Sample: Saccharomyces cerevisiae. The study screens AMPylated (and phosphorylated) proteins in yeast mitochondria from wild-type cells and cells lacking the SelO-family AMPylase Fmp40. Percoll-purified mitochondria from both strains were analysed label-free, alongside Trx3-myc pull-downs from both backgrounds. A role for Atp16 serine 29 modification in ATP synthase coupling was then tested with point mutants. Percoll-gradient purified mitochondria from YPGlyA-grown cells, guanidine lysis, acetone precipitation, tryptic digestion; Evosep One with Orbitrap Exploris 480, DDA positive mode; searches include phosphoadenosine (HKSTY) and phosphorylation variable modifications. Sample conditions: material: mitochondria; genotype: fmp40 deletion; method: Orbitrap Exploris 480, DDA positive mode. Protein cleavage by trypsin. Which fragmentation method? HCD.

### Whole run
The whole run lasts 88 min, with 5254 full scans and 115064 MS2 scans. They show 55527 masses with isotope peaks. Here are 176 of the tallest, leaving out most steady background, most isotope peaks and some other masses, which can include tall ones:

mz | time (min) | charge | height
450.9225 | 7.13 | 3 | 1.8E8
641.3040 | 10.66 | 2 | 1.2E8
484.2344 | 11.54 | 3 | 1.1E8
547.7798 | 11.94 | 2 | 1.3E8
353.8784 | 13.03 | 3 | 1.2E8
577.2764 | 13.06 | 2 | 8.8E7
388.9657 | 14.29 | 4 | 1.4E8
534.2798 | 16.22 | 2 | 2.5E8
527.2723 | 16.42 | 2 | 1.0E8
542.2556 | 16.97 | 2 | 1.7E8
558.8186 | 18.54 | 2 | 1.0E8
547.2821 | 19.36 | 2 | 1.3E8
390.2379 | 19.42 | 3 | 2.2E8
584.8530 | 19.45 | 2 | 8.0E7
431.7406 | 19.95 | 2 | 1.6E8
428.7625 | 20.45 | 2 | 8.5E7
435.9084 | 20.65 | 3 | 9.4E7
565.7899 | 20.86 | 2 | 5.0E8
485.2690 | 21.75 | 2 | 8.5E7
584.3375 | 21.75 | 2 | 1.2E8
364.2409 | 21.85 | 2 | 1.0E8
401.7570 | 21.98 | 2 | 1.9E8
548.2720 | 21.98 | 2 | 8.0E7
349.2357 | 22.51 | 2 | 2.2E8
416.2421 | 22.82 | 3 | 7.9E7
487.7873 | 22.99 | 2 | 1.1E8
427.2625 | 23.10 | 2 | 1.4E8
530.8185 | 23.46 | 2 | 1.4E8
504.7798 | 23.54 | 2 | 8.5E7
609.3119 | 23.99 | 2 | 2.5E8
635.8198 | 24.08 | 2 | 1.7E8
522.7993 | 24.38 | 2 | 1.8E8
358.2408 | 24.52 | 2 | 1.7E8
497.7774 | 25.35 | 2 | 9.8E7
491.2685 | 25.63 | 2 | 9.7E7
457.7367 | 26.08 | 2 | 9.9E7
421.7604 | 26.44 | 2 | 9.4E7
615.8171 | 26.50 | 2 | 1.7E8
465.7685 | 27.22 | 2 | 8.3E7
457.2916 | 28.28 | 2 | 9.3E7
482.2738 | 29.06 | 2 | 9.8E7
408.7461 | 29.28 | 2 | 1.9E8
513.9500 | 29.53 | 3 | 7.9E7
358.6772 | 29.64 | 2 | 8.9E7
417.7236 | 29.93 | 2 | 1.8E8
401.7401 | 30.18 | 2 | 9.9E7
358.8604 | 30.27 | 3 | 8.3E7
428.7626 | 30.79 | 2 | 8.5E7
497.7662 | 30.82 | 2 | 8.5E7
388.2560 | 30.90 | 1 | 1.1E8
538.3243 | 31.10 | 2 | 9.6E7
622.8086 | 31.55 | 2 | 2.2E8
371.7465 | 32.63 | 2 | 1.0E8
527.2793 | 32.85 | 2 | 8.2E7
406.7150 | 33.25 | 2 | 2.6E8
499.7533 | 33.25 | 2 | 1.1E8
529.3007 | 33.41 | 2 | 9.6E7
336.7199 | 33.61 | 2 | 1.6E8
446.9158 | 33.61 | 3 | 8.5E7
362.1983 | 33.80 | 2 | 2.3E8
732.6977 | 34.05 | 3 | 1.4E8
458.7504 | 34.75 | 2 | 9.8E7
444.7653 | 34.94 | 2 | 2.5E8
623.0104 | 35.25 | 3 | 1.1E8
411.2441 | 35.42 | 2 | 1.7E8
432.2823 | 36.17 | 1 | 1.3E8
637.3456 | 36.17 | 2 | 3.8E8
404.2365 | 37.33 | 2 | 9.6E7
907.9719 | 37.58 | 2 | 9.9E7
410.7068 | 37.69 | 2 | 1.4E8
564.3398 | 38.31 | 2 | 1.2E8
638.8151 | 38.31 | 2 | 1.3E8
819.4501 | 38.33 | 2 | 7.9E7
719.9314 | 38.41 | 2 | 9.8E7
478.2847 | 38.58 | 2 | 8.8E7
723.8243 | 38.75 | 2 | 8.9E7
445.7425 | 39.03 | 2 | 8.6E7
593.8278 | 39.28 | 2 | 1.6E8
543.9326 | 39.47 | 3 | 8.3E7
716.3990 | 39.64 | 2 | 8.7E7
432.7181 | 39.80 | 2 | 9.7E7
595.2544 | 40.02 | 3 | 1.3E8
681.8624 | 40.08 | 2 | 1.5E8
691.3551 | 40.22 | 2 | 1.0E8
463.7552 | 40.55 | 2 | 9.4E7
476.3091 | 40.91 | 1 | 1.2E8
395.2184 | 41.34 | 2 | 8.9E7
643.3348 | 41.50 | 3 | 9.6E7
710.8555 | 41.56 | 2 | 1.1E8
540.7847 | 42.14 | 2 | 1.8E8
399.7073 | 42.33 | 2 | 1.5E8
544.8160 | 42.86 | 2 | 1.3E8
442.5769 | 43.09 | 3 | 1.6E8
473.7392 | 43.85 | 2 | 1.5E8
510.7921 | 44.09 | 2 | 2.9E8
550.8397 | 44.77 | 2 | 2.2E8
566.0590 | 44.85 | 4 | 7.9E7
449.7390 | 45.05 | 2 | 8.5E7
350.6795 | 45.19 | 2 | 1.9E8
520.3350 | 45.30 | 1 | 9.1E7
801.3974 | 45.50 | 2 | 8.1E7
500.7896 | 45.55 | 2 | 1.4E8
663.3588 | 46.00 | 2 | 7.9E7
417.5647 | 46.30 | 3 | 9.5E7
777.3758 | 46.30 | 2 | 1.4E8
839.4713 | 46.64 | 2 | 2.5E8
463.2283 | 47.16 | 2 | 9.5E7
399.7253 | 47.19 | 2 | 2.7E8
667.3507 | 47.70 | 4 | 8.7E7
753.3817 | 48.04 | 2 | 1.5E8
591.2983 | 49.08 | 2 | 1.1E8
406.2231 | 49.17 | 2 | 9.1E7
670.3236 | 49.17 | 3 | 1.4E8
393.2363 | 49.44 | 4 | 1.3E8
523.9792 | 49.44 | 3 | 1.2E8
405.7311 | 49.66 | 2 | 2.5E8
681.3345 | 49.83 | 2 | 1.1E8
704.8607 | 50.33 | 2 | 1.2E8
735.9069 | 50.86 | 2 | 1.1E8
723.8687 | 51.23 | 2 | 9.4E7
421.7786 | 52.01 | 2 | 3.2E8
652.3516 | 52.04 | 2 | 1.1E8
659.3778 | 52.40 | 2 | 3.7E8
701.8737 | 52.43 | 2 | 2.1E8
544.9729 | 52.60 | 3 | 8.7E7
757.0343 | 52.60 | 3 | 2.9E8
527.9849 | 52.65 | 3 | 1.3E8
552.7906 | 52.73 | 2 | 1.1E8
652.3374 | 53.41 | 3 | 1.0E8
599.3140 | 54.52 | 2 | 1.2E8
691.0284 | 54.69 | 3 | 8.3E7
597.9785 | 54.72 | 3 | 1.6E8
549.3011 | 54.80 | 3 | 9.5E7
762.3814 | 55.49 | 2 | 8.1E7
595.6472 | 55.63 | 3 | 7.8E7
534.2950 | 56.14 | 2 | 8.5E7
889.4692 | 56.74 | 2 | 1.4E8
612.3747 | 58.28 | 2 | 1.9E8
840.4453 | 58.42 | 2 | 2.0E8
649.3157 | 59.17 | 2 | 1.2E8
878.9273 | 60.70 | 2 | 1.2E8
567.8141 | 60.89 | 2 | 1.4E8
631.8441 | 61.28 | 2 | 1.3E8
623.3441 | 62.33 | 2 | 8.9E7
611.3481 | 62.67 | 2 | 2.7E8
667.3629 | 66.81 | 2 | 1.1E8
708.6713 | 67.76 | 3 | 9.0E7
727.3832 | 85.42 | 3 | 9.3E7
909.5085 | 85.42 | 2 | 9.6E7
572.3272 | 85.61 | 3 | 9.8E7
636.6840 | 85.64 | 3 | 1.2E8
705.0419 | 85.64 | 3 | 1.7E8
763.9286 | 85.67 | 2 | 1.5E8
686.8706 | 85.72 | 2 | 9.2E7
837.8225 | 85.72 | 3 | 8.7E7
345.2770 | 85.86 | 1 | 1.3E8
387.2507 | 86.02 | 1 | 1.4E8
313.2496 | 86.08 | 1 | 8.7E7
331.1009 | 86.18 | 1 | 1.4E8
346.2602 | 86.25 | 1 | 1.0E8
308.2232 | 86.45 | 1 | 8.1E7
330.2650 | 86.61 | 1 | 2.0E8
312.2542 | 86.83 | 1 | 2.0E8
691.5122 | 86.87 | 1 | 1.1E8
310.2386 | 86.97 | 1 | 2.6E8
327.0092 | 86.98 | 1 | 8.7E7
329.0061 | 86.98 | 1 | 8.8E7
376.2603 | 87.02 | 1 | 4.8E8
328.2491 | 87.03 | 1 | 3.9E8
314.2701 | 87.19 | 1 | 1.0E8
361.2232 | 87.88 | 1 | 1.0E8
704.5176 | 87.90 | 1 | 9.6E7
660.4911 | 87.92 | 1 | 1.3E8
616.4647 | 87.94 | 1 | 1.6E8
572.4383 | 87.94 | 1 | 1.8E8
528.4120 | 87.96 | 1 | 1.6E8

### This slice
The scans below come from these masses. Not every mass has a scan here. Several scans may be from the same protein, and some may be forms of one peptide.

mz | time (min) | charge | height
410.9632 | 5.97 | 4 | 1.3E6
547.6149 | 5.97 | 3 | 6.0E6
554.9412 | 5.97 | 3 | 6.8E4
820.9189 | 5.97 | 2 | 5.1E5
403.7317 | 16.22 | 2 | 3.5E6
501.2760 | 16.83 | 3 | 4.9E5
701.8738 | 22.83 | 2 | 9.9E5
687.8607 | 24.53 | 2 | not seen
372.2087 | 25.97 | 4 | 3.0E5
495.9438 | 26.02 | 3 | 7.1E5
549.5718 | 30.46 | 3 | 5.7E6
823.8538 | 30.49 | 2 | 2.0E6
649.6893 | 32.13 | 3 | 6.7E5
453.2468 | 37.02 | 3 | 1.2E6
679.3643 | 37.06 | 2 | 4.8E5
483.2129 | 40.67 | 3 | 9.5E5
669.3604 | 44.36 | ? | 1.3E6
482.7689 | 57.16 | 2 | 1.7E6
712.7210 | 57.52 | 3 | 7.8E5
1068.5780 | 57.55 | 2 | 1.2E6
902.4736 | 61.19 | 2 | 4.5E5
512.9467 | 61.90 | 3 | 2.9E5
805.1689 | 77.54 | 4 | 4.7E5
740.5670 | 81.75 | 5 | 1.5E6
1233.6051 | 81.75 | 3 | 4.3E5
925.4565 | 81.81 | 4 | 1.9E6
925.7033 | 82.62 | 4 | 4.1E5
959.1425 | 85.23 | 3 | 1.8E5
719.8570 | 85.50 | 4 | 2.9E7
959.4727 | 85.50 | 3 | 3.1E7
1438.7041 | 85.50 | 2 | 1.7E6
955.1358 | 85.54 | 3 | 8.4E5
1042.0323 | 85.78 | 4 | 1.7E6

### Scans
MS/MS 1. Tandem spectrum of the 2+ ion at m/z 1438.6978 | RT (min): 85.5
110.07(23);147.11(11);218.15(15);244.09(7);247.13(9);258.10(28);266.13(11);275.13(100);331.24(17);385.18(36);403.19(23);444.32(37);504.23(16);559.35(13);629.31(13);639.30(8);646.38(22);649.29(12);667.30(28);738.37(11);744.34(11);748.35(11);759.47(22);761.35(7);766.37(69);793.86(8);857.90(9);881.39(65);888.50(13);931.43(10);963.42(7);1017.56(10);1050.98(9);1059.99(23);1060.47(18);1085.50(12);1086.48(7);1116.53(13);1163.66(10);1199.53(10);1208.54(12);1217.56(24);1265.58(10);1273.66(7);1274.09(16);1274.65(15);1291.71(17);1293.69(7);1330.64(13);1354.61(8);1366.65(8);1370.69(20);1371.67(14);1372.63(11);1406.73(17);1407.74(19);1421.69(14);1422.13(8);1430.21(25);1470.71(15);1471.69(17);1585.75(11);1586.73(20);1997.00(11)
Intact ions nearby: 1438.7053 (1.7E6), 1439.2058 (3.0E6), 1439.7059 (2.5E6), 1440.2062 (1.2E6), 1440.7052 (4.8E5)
Assignment: HHQTYVN[+0.9840]GFNTAVDQFQELSDLLAK
P(correct): 0.95
Interpreted peaks:
imm(H)	110.07
y1	147.11
y2	218.15
internal DQ	244.09
a2	247.13
internal HQ	266.13
b2	275.13
y3	331.24
b3-H2O	385.18
b3	403.19
y4	444.32
b4	504.23
y5	559.35
a5	639.30
y6	646.38
b5-H2O	649.29
b5	667.30
a6	738.37
b6-H2O	748.35
y7	759.47
b6	766.37
b7	881.39
y8	888.50
b9	1085.50
y10	1163.66
b10	1199.53
b21-NH3++	1208.54
y11	1291.71
y12	1406.73
y12 isotope	1407.74
precursor-NH3++	1430.21

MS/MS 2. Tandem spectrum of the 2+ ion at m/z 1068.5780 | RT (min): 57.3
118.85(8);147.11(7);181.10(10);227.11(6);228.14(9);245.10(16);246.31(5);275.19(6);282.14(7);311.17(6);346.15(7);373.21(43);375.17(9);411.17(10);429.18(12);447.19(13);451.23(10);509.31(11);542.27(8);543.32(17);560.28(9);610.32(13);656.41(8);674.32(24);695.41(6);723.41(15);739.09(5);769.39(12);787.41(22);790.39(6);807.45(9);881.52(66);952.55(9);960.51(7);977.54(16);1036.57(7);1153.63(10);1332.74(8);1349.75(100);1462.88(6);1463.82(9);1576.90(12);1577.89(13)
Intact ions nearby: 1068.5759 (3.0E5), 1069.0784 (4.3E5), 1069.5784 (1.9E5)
Assignment: M[+15.9949]PTTINIPVNSAPGALGLPEK
P(correct): 0.99
Interpreted peaks:
y1	147.11
b2-CH4SO	181.10
internal PE	227.11
internal IN	228.14
b2	245.10
b3-CH4SO	282.14
internal PVN	311.17
b3	346.15
y3	373.21
b4-H2O	429.18
b4	447.19
internal PGALGL	509.31
b5-H2O	542.27
y5	543.32
b5	560.28
b6-CH4SO	610.32
y6	656.41
b6	674.32
y15-NH3++	723.41
b7-H2O	769.39
b7	787.41
y9	881.52
y10	952.55
y12	1153.63
y14-NH3	1332.74
y14	1349.75
y16	1576.90
y16 isotope	1577.89

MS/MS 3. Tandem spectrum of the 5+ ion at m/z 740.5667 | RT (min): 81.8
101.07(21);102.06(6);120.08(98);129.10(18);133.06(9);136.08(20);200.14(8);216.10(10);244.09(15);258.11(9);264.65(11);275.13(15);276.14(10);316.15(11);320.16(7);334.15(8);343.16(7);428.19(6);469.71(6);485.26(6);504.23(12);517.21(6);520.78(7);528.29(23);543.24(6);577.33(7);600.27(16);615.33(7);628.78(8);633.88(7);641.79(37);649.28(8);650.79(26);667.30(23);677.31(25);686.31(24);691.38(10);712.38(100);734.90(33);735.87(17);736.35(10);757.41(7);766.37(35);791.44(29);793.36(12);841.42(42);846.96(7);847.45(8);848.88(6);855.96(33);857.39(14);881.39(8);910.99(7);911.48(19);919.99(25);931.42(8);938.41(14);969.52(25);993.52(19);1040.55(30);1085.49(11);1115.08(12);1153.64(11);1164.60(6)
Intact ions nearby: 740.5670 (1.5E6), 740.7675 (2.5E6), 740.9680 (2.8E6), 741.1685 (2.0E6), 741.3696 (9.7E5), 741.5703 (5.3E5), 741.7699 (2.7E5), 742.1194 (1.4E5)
Compared with scan 1, the neutral mass is about 822.42 Da heavier. The peaks in common include that scan's b2, b4, b5, b6, b7 and b9. Shifted by that mass: scan 1's y1 to 969.52 (y9 here), y2 to 1040.55 (y10 here), y3 to 1153.64 (y11 here).
Assignment: HHQTYVN[+0.9840]GFNTAVDQFQELSDLLAKEPSPANAR
P(correct): 0.98
Interpreted peaks:
imm(Q)	101.07
imm(E)	102.06
imm(F)	120.08
imm(Y)	136.08
internal AK	200.14
internal NT	216.10
internal DQ	244.09
internal QE	258.11
y5++	264.65
b2	275.13
internal QF	276.14
internal LSD	316.15
b5++	334.15
internal VDQ	343.16
b8++	469.71
y9++	485.26
b4	504.23
y10++	520.78
y5	528.29
b9++	543.24
y11++	577.33
b10++	600.27
y6	615.33
b11-H2O++	641.79
b5-H2O	649.28
b11++	650.79
b5	667.30
b12-H2O++	677.31
b12++	686.31
y13++	691.38
y7	712.38
y14++	734.90
b6	766.37
y15++	791.44
b14++	793.36
y8	841.42
y16-H2O++	846.96
y16-H2O++ isotope	847.45
b15-NH3++	848.88
y16++	855.96
b15++	857.39
b7	881.39
y17-H2O++	910.99
y17-NH3++	911.48
y17++	919.99
b8	938.41
y9	969.52
y18++	993.52
y10	1040.55
b9	1085.49
y20++	1115.08
y11	1153.64
y21++	1164.60

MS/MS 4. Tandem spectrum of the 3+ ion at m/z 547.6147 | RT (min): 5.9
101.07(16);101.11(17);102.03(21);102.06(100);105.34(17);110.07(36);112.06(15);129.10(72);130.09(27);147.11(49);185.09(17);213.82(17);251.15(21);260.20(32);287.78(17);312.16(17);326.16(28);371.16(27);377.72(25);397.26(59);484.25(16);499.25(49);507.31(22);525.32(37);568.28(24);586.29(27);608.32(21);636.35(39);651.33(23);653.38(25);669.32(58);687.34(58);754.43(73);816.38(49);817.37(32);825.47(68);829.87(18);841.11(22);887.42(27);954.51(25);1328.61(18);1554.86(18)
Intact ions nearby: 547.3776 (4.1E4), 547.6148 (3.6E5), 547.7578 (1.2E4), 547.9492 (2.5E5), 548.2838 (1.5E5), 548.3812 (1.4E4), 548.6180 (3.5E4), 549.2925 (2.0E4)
Assignment: KPSADSTEATQQHLK
P(correct): 0.99
Interpreted peaks:
imm(Q)	101.07
a1	101.11
imm(E)	102.06
imm(H)	110.07
y1-H2O	129.10
y1-NH3	130.09
y1	147.11
internal PS	185.09
internal HL	251.15
y2	260.20
internal PSAD	371.16
y6++	377.72
y3	397.26
b5	499.25
y4-H2O	507.31
y4	525.32
b6-H2O	568.28
b6	586.29
y5-NH3	636.35
y5	653.38
b7-H2O	669.32
b7	687.34
y6	754.43
b8	816.38
y7	825.47
b9	887.42
y8	954.51

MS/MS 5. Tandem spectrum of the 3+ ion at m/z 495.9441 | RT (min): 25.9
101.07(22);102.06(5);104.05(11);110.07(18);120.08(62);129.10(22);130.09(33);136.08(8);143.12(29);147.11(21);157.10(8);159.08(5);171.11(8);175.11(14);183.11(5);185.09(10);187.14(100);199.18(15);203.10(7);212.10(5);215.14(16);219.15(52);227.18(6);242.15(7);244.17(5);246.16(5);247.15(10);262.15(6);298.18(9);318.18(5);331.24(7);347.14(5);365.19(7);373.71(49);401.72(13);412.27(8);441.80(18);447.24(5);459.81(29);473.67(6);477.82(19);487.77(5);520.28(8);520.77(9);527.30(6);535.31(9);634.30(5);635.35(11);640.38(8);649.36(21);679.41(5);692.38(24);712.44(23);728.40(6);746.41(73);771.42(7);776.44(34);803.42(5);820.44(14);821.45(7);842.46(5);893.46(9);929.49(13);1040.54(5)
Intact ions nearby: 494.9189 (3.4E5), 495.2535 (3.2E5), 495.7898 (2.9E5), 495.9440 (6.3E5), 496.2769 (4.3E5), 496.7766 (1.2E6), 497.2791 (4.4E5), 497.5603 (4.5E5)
Assignment: TTLIQSAMIDHKK
P(correct): 0.99
Interpreted peaks:
imm(Q)	101.07
imm(M)	104.05
imm(H)	110.07
y1-H2O	129.10
y1-NH3	130.09
y1	147.11
b2-H2O	185.09
b2	203.10
b3-H2O	298.18
y3	412.27
y9-H2O++	520.28
y9-NH3++	520.77
y4	527.30
y5	640.38
y6	771.42
y7	842.46
y8	929.49

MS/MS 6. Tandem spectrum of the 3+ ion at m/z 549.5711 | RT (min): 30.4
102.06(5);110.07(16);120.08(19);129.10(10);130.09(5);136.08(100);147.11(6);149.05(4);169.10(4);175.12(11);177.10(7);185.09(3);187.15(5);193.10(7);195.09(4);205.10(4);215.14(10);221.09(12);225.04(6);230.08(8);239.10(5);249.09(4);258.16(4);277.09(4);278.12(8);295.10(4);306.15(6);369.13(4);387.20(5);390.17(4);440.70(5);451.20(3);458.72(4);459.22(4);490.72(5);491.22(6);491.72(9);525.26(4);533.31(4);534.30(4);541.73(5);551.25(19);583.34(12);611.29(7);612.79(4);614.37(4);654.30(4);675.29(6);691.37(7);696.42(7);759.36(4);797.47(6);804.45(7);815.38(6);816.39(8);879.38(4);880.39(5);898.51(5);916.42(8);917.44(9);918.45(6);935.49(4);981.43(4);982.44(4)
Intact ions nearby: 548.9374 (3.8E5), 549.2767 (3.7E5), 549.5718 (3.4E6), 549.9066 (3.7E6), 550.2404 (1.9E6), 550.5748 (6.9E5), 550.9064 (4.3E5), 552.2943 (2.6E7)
Assignment: GGYM[+15.9949]ELTGFSHEM[+15.9949]R
P(correct): 0.90
Interpreted peaks:
imm(E)	102.06
imm(H)	110.07
imm(F)	120.08
imm(Y)	136.08
y1	175.12
y2-CH4SO	258.16
b3	278.12
internal TGF	306.15
internal M[+15.9949]EL	390.17
y3	451.20
y8-CH4SO++	458.72
y8-CH4SO++ isotope	459.22
y8++	490.72
internal M[+15.9949]ELT	491.22
y5-CH4SO	611.29
y5	675.29
y7-CH4SO	815.38
y7	879.38

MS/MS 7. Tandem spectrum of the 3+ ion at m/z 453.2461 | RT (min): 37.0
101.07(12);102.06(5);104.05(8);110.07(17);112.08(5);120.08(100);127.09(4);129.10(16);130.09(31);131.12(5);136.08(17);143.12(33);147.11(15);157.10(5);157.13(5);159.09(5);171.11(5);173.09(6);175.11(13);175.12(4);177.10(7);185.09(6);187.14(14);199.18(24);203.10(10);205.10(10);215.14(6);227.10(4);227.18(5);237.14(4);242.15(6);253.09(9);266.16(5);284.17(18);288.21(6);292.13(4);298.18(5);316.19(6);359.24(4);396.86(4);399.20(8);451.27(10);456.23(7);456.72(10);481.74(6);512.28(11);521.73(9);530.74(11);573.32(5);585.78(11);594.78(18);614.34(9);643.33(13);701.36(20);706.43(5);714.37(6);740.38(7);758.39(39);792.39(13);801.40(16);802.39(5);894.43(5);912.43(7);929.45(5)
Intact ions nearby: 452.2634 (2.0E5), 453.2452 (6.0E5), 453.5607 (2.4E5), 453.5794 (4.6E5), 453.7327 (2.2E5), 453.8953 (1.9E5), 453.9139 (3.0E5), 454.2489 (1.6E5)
Against scan 5, the neutral mass is about 128.09 Da lighter. Shared peaks include that scan's b2 and y1. Shifted by that mass: scan 5's y3 to 284.17 (y2 here), y4 to 399.20 (y3 here), y5 to 512.28 (y4 here), y6 to 643.33 (y5 here), y7 to 714.37 (y6 here).
Assignment: TTLIQSAMIDHK
P(correct): 0.99
Interpreted peaks:
imm(Q)	101.07
imm(M)	104.05
imm(H)	110.07
y1-H2O	129.10
y1-NH3	130.09
y1	147.11
a2	175.11
b2-H2O	185.09
b2	203.10
y2-H2O	266.16
y2	284.17
b3-H2O	298.18
b3	316.19
y3	399.20
y8-H2O++	456.23
y8-NH3++	456.72
y4	512.28
y5	643.33
y6	714.37
y7	801.40
y8-NH3	912.43
y8	929.45
Likely also present: FGSYYLR, 2+, precursor 453.23. Ions: b2 205.10, y2 288.21, b3 292.13, y3 451.27, y4 614.34, y5 701.36, y6 758.39

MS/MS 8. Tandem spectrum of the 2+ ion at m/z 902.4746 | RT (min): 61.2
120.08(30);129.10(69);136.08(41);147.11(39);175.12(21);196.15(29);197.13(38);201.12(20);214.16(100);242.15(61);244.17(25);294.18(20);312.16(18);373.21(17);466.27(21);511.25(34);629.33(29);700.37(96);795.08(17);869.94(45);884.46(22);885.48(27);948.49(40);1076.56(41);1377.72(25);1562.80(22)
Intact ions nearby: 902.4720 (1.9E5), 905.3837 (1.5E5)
Assignment: QIANTSIQFTAYTAFK
P(correct): 0.99
Interpreted peaks:
imm(F)	120.08
y1-H2O	129.10
imm(Y)	136.08
y1	147.11
internal SI	201.12
a2	214.16
b2	242.15
y2	294.18
y4	466.27
b5-NH3	511.25
y5	629.33
y6	700.37
y8	948.49
y9	1076.56
y12	1377.72
y14	1562.80

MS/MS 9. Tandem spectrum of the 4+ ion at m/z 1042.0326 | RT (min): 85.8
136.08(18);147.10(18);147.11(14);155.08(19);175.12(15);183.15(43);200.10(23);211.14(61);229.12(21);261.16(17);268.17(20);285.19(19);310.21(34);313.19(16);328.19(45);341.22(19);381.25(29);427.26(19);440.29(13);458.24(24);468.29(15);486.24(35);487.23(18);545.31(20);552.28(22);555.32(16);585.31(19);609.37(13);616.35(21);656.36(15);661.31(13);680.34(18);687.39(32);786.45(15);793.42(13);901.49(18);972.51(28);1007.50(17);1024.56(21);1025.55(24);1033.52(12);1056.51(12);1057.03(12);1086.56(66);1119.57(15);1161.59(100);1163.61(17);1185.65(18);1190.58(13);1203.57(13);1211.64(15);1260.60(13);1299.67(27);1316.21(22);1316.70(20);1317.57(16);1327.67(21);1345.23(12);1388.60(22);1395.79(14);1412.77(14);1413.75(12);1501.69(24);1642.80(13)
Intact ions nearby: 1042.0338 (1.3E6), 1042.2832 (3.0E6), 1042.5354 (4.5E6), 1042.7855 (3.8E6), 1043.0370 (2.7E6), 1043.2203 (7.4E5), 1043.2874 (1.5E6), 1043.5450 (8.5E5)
Assignment: LDVVQTYNQDTVTGPLVPLVAIDAWEHAYYLQYQNK
P(correct): 0.90
Interpreted peaks:
imm(Y)	136.08
y1	147.11
b2	229.12
y2	261.16
internal GPL	268.17
internal PLV	310.21
b3	328.19
internal PLVA	381.25
b4	427.26
y11+++	486.24
y4	552.28
b5	555.32
internal PLVAID	609.37
b6	656.36
y5	680.34
y6	793.42
y17++	1056.51
y19++	1161.59
y9	1190.58

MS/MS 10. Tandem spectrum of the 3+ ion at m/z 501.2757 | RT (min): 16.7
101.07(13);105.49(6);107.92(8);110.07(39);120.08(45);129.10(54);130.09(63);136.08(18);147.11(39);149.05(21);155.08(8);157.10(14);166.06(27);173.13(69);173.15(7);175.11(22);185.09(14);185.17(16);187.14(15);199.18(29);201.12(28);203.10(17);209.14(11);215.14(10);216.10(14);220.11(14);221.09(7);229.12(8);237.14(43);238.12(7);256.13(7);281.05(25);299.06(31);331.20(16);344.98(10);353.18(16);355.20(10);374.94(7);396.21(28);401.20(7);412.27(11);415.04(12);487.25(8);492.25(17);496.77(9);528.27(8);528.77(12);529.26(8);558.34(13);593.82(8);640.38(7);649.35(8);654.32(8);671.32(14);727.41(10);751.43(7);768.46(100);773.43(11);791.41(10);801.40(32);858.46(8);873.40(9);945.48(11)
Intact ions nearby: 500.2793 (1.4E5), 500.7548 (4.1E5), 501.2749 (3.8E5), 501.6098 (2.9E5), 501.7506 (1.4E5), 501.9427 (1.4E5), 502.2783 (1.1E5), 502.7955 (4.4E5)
Relative to scan 5, the neutral mass is about 15.99 Da heavier. Recurring here: that scan's b2, y1, y3 and y5. Shifted by that mass: that scan's y7 to 858.46, y8 to 945.48.
Assignment: TTLIQSAM[+15.9949]IDHKK
P(correct): 0.99
Interpreted peaks:
imm(Q)	101.07
imm(H)	110.07
y1-H2O	129.10
y1-NH3	130.09
y1	147.11
a2	175.11
b2-H2O	185.09
b2	203.10
y3	412.27
y9-H2O++	528.27
y9-NH3++	528.77
y10++	593.82
y5	640.38
y7	858.46
y8	945.48

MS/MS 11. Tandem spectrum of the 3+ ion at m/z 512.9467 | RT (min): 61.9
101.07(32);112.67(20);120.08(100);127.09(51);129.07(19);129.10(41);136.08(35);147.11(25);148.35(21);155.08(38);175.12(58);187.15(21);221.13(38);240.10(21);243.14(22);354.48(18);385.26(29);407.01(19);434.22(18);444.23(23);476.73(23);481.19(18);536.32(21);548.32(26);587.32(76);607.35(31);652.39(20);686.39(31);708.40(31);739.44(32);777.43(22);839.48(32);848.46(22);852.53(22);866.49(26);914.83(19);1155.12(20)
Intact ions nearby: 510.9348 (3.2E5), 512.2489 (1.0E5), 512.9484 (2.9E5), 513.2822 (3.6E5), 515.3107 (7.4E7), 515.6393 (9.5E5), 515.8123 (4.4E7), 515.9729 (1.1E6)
Assignment: GPAAFVQGTTATIFR
P(correct): 0.99
Interpreted peaks:
imm(Q)	101.07
imm(F)	120.08
a2	127.09
b2	155.08
y1	175.12
b5	444.23
y4	536.32
y5	607.35
y6	708.40
y8-H2O	848.46
y8	866.49

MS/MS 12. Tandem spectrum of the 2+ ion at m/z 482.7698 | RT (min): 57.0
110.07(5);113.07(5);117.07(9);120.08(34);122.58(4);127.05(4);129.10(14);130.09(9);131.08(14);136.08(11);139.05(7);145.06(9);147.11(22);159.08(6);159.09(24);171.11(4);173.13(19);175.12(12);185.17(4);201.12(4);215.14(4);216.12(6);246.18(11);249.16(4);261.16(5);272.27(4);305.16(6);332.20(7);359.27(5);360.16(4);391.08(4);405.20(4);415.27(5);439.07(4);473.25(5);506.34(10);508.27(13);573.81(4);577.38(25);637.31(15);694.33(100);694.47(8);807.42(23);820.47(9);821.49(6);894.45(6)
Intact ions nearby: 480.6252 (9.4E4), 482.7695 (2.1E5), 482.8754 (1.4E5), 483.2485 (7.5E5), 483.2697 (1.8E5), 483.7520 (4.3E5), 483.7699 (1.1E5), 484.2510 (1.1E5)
Assignment: GSGWAFIVK
P(correct): 0.99
Interpreted peaks:
a2	117.07
imm(F)	120.08
b2-H2O	127.05
y1-H2O	129.10
y1-NH3	130.09
b2	145.06
y1	147.11
imm(W)	159.09
y2	246.18
internal AFI	332.20
y3	359.27
y4	506.34
y5	577.38
y7	820.47

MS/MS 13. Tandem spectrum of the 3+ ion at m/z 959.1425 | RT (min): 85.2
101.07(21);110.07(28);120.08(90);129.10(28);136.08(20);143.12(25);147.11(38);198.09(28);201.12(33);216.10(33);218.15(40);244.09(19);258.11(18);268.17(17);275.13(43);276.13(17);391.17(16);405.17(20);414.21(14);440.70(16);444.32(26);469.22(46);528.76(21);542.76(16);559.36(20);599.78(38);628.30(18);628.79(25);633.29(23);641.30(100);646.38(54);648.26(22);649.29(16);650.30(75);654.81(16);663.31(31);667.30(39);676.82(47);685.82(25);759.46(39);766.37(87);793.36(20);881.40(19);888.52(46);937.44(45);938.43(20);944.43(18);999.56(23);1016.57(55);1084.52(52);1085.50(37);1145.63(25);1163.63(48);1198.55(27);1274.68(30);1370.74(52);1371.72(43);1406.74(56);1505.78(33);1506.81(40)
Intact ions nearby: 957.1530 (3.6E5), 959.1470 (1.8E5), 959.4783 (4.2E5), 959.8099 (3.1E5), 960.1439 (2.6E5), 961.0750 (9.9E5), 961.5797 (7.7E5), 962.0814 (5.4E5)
Relative to scan 1, this peptide measures about 0.98 Da lighter. Recurring here: that scan's y1, y2, y4, y5, y6, y7, y8 and y12. Moved by the same mass: scan 1's b9 to 1084.52, b10 to 1198.55.
Assignment: HHQTYVNGFNTAVDQFQELSDLLAK
P(correct): 0.99
Interpreted peaks:
imm(Q)	101.07
imm(H)	110.07
imm(F)	120.08
y1-H2O	129.10
imm(Y)	136.08
y1	147.11
internal NT-H2O	198.09
y2-NH3	201.12
internal NT	216.10
y2	218.15
internal DQ	244.09
internal QE	258.11
b2	275.13
internal QF	276.13
b7++	440.70
y4	444.32
b8++	469.22
b9++	542.76
y5	559.36
b10++	599.78
b11-H2O++	641.30
y6	646.38
b5-H2O	649.29
b11++	650.30
b5	667.30
b12-H2O++	676.82
b12++	685.82
y7	759.46
b6	766.37
y8	888.52
b8	937.44
y9	1016.57
b9	1084.52
y10-H2O	1145.63
y10	1163.63
b10	1198.55
y11-NH3	1274.68
y12	1406.74
y13	1505.78

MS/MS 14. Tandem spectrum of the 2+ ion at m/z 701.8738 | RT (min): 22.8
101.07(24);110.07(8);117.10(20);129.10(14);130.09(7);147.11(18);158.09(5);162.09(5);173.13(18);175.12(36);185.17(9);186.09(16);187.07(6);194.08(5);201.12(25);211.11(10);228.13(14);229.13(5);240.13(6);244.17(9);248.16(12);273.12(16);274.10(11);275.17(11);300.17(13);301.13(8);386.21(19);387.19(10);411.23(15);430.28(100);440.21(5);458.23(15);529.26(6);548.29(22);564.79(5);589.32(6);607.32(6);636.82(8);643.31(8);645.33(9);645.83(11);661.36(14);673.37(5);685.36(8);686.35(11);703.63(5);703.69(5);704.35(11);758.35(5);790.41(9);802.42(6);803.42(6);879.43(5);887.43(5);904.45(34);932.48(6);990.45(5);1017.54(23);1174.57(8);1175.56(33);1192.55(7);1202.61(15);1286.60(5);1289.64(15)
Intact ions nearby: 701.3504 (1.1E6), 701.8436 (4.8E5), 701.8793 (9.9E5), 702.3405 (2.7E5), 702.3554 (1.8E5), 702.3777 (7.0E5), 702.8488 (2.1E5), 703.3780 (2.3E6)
Assignment: ISGQINELHYTK
P(correct): 0.99
Interpreted peaks:
imm(Q)	101.07
imm(H)	110.07
y1-H2O	129.10
y1-NH3	130.09
y1	147.11
a2	173.13
b2	201.12
b3-H2O	240.13
y2	248.16
internal SGQ	273.12
b4	386.21
y6-NH3++	387.19
y3	411.23
y4	548.29
y9-NH3++	564.79
y11-NH3++	636.82
y11++	645.33
y11++ isotope	645.83
y5	661.36
y6	790.41
y7-NH3	887.43
y7	904.45
y8	1017.54
y10	1202.61
y11	1289.64

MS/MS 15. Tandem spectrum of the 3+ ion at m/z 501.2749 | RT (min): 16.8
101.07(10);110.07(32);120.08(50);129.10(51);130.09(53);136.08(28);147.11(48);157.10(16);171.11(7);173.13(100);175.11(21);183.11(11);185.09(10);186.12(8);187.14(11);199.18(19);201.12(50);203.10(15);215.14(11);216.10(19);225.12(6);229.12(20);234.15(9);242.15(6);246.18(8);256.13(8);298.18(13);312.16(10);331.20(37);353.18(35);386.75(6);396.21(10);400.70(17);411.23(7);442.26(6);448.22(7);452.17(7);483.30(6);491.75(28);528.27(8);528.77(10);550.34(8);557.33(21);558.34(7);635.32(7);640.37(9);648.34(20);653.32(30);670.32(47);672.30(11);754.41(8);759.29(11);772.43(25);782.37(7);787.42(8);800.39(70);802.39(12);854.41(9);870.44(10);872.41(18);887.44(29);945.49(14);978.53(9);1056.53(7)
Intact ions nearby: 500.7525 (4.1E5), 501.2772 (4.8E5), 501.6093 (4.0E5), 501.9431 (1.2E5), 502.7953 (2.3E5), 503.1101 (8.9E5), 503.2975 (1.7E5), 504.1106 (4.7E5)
Same precursor as scan 10 and at about the same time. The peaks in common include that scan's b2, y1, y5 and y8.
Assignment: TTLIQSAM[+15.9949]IDHKK
P(correct): 0.90
Interpreted peaks:
imm(Q)	101.07
imm(H)	110.07
y1-H2O	129.10
y1-NH3	130.09
y1	147.11
a2	175.11
b2-H2O	185.09
b2	203.10
b3-H2O	298.18
y9-H2O++	528.27
y9-NH3++	528.77
b5	557.33
y5	640.37
y6	787.42
y8	945.49
y9-NH3	1056.53

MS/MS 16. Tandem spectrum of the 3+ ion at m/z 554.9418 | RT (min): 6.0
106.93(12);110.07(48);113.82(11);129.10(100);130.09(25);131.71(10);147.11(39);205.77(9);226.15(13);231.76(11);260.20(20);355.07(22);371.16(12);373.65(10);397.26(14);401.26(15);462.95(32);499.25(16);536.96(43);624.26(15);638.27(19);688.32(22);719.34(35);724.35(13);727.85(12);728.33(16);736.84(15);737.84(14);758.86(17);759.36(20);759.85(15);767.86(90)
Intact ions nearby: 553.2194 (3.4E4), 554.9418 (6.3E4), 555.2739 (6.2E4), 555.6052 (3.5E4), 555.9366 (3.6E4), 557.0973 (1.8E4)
Assignment: KPSADSTEATQQHLK and a sodium ion in place of a proton (+21.982 Da), position not fixed by the fragments
P(correct): 0.40
Runners-up: another sequence or form (0.60)
Interpreted peaks:
imm(H)	110.07
y1-H2O	129.10
y1-NH3	130.09
y1	147.11
b2	226.15
y2	260.20
internal PSAD	371.16
y3	397.26
b5	499.25
y13++	719.34
b14++	758.86
y14-NH3++	759.36
y14++	767.86

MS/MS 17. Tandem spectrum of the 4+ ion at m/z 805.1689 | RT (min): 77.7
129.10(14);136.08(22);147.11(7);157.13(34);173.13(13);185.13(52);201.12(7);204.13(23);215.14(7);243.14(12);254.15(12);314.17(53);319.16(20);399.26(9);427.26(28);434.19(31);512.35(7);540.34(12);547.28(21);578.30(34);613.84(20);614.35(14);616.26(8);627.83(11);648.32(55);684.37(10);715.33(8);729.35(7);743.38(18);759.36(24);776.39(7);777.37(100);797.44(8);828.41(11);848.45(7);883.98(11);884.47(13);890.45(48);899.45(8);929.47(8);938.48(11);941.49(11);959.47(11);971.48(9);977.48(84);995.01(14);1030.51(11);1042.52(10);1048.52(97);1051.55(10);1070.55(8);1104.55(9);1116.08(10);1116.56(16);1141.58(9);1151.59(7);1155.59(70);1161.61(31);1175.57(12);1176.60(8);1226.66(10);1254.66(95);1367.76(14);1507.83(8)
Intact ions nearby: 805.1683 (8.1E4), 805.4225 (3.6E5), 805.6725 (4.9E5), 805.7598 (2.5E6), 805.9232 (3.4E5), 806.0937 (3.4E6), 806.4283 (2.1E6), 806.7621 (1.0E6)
Assignment: ILKDEGSKDVDVGEPIAYIADVDDDLATIK
P(correct): 0.90
Interpreted peaks:
y1-H2O	129.10
imm(Y)	136.08
y1	147.11
b14++	743.38
b16++	848.45
b17++	883.98
y8	890.45
b26+++	929.47
y10	1104.55
y21++	1116.56
b22-H2O++	1155.59
y11	1175.57

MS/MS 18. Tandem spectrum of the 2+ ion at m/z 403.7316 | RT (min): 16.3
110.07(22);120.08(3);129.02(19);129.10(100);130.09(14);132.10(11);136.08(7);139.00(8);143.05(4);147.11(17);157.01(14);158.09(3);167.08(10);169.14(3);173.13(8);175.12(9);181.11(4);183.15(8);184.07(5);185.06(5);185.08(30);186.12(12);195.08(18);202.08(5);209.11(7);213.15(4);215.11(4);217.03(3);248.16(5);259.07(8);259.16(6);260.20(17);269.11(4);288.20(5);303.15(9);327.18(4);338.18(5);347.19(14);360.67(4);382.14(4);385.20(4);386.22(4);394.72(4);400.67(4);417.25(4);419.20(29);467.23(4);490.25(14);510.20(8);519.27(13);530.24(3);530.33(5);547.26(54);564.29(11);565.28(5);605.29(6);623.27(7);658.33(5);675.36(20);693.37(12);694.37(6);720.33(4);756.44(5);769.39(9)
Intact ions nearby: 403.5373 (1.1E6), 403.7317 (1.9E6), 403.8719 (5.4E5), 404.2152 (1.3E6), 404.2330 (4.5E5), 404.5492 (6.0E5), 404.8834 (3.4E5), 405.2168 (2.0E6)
Assignment: RFDAGKI
P(correct): 0.90
Interpreted peaks:
imm(F)	120.08
y1	132.10
y2	260.20
b6++	338.18
precursor-H2O++	394.72
b3	419.20
b4	490.25
a5	519.27
b5-NH3	530.24
b5	547.26
b6-NH3	658.33
b6	675.36

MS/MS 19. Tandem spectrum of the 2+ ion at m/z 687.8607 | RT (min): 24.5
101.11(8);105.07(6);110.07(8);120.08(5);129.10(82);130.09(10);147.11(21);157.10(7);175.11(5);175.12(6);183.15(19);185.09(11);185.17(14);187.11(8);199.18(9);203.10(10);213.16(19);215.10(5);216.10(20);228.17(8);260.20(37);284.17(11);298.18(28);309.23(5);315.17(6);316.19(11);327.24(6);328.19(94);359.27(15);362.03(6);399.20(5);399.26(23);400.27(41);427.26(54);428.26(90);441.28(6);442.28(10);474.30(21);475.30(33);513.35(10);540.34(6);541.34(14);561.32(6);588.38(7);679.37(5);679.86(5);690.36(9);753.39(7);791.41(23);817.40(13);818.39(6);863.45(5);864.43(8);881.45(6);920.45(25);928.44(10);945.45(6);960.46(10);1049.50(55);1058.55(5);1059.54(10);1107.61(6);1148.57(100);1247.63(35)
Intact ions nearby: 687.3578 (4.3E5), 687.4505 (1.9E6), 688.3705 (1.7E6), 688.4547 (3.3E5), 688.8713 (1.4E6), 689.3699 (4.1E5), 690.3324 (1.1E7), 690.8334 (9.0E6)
Assignment: TTLIQSAM[+15.9949]IDHK isolated at M+1
P(correct): 0.85
Runners-up: another sequence or form (0.15)
Interpreted peaks:
imm(K)	101.11
imm(H)	110.07
y1-H2O	129.10
y1-NH3	130.09
y1	147.11
a2	175.11
b2-H2O	185.09
b2	203.10
y2	284.17
b3-H2O	298.18
b3	316.19
y3	399.20
y7-CH4SO	753.39
y7	817.40
y8-CH4SO	881.45
y8	945.45
y9	1058.55

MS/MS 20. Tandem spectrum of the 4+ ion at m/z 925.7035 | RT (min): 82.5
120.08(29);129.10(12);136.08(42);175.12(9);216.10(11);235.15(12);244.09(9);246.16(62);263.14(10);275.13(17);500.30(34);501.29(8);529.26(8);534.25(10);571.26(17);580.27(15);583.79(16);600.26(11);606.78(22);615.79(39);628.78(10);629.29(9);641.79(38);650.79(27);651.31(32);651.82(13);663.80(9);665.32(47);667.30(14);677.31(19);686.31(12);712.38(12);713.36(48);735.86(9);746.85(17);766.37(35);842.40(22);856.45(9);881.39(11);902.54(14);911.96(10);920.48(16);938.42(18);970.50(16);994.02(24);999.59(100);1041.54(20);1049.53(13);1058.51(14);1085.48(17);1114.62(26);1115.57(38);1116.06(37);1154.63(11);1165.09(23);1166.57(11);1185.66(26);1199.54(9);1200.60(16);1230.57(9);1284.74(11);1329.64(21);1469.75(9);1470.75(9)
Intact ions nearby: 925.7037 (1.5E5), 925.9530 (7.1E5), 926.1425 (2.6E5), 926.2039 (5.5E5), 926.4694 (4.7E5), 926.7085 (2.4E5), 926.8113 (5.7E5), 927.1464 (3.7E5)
Assignment: HHQTYVNGFNTAVDQFQELSDLLAKEPSPAN[+0.9840]AR isolated at M+1
P(correct): 0.45
Runners-up: another sequence or form (0.55)
Interpreted peaks:
imm(F)	120.08
imm(Y)	136.08
y1	175.12
internal NT	216.10
internal YV-CO	235.15
internal DQ	244.09
y2	246.16
internal YV	263.14
b2	275.13
b11-NH3++	641.79
b5	667.30
b12-NH3++	677.31
y7	713.36
b6	766.37
y8	842.40
y16++	856.45
y17-NH3++	911.96
y17++	920.48
y9	970.50
y18++	994.02
y10	1041.54
y19-NH3++	1049.53
y11	1154.63
y21++	1165.09
y22++	1200.60
b23++	1329.64
y14	1469.75
y14 isotope	1470.75

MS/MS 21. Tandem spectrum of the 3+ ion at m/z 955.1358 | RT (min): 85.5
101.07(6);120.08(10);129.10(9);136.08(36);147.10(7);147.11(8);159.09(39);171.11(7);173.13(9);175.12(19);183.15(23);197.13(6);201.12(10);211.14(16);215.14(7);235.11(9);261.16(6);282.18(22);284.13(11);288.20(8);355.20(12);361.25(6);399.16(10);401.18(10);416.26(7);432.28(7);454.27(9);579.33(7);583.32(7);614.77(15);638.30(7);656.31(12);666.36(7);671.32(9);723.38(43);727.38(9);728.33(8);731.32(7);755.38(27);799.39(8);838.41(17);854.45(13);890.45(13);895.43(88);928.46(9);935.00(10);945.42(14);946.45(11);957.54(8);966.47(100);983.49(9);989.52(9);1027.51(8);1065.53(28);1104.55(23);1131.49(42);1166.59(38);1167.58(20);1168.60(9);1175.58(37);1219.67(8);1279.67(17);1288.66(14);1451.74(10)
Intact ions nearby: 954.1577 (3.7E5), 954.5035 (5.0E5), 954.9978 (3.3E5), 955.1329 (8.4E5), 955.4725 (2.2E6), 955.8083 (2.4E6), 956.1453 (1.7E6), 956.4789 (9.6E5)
Compared with scan 17, the neutral mass is about 354.26 Da lighter. The peaks in common include that scan's y1, y8, y10 and y11. Moved by the same mass, divided by the ion's charge: that scan's b16++ to 671.32 (b13++ here).
Assignment: DEGSKDVDVGEPIAYIADVDDDLATIK
P(correct): 0.99
Interpreted peaks:
y1-H2O	129.10
imm(Y)	136.08
y1	147.11
internal PIA	282.18
internal GEP	284.13
y3	361.25
y4	432.28
b12++	614.77
b13++	671.32
b7	731.32
y8	890.45
b9	945.42
y9	989.52
y10	1104.55
b11	1131.49
y11	1175.58
y12	1288.66
y13	1451.74

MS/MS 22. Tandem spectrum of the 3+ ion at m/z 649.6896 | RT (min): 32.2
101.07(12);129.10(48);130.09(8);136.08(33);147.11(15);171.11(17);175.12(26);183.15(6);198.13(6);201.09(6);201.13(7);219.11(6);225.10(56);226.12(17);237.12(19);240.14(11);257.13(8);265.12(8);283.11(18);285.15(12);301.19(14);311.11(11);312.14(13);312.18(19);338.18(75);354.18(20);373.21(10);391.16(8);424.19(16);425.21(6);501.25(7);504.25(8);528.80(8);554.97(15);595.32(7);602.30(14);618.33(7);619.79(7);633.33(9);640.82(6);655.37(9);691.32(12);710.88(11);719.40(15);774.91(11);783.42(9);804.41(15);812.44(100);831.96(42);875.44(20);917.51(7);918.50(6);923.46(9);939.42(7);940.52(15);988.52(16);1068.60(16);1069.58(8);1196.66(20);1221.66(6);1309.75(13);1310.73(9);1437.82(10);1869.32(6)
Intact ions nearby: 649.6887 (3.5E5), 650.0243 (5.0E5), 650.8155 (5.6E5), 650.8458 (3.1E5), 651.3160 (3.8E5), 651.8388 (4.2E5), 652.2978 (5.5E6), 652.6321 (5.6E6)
Assignment: IGNPQQLQQKPLTYYR
P(correct): 0.99
Interpreted peaks:
imm(Q)	101.07
imm(Y)	136.08
b2	171.11
y1	175.12
internal PQ-CO	198.13
internal PQ	226.12
internal TY-CO	237.12
internal QQ	257.13
internal TY	265.12
b3	285.15
y2	338.18
internal PQQ	354.18
y3	501.25
y13+++	554.97
internal PQQLQ	595.32
y4	602.30
y10++	655.37
y11-NH3++	710.88
y11++	719.40
y12-NH3++	774.91
y12++	783.42
y6	812.44
y13++	831.96
y7	940.52
y8	1068.60
y9	1196.66
y10	1309.75

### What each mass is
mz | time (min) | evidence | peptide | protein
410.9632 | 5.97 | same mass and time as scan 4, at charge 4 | KPSADSTEATQQHLK | PDX1
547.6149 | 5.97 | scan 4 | KPSADSTEATQQHLK | PDX1
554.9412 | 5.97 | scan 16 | KPSADSTEATQQHLK with a sodium ion in place of a proton (+21.982 Da) (unlocalised) (only a guess) | PDX1, if the peptide is right
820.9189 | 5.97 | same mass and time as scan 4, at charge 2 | KPSADSTEATQQHLK | PDX1
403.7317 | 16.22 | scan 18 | RFDAGKI | SOD2
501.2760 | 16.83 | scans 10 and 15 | TTLIQSAM[+15.9949]IDHKK | YFR045W (or a close relative)
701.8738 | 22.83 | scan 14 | ISGQINELHYTK | SOD2
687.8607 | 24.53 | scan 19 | TTLIQSAM[+15.9949]IDHK isolated at M+1 | YFR045W (or a close relative)
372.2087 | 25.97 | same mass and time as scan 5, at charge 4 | TTLIQSAMIDHKK | YFR045W (or a close relative)
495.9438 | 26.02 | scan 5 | TTLIQSAMIDHKK | YFR045W (or a close relative)
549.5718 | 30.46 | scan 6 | GGYM[+15.9949]ELTGFSHEM[+15.9949]R | ALT1
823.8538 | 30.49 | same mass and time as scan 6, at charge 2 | GGYM[+15.9949]ELTGFSHEM[+15.9949]R | ALT1
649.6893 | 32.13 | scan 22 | IGNPQQLQQKPLTYYR | ALT1
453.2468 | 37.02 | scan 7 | TTLIQSAMIDHK | YFR045W (or a close relative)
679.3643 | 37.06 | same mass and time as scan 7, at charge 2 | TTLIQSAMIDHK | YFR045W (or a close relative)
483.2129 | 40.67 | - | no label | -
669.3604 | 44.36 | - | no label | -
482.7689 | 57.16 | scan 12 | GSGWAFIVK | SOD2
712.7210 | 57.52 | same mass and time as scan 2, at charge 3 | M[+15.9949]PTTINIPVNSAPGALGLPEK | RDL2
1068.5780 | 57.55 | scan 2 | M[+15.9949]PTTINIPVNSAPGALGLPEK | RDL2
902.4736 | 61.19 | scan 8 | QIANTSIQFTAYTAFK | YFR045W (or a close relative)
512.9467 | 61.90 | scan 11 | GPAAFVQGTTATIFR | YFR045W (or a close relative)
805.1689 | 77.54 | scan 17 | ILKDEGSKDVDVGEPIAYIADVDDDLATIK | PDX1
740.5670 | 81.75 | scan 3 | HHQTYVN[+0.9840]GFNTAVDQFQELSDLLAKEPSPANAR | SOD2
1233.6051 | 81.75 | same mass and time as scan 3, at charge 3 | HHQTYVN[+0.9840]GFNTAVDQFQELSDLLAKEPSPANAR | SOD2
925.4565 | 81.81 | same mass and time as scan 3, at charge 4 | HHQTYVN[+0.9840]GFNTAVDQFQELSDLLAKEPSPANAR | SOD2
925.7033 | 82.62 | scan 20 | HHQTYVNGFNTAVDQFQELSDLLAKEPSPAN[+0.9840]AR isolated at M+1 (only a guess) | SOD2, if the peptide is right
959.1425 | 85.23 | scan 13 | HHQTYVNGFNTAVDQFQELSDLLAK | SOD2
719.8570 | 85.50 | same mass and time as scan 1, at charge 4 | HHQTYVN[+0.9840]GFNTAVDQFQELSDLLAK | SOD2
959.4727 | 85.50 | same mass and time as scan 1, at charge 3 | HHQTYVN[+0.9840]GFNTAVDQFQELSDLLAK | SOD2
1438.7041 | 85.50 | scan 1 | HHQTYVN[+0.9840]GFNTAVDQFQELSDLLAK | SOD2
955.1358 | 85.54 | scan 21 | DEGSKDVDVGEPIAYIADVDDDLATIK | PDX1
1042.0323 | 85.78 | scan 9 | LDVVQTYNQDTVTGPLVPLVAIDAWEHAYYLQYQNK | SOD2

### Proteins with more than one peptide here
- Scans 1, 3, 9, 12, 13, 14 and 18: 6 peptides of Superoxide dismutase [Mn], mitochondrial (SOD2, P00447). These scans cover residues 44-88, 156-164, 172-207 and 227-233 of its 233 residues. Scan 20 may belong here too.
- Scans 4, 17 and 21: 3 peptides of Pyruvate dehydrogenase complex protein X component, mitochondrial (PDX1, P16451). These scans cover residues 89-118 and 135-149 of its 410 residues. Scan 16 may belong here too.
- Scans 5, 7, 8, 10, 11, 15 and 19: 4 peptides of Uncharacterized mitochondrial carrier YFR045W (YFR045W, P43617). These scans cover residues 125-137 and 179-209 of its 309 residues. Each could also come from a close relative.
- Scans 6 and 22: 2 peptides of Alanine aminotransferase, mitochondrial (ALT1, P52893). These scans cover residues 159-174 and 422-435 of its 592 residues.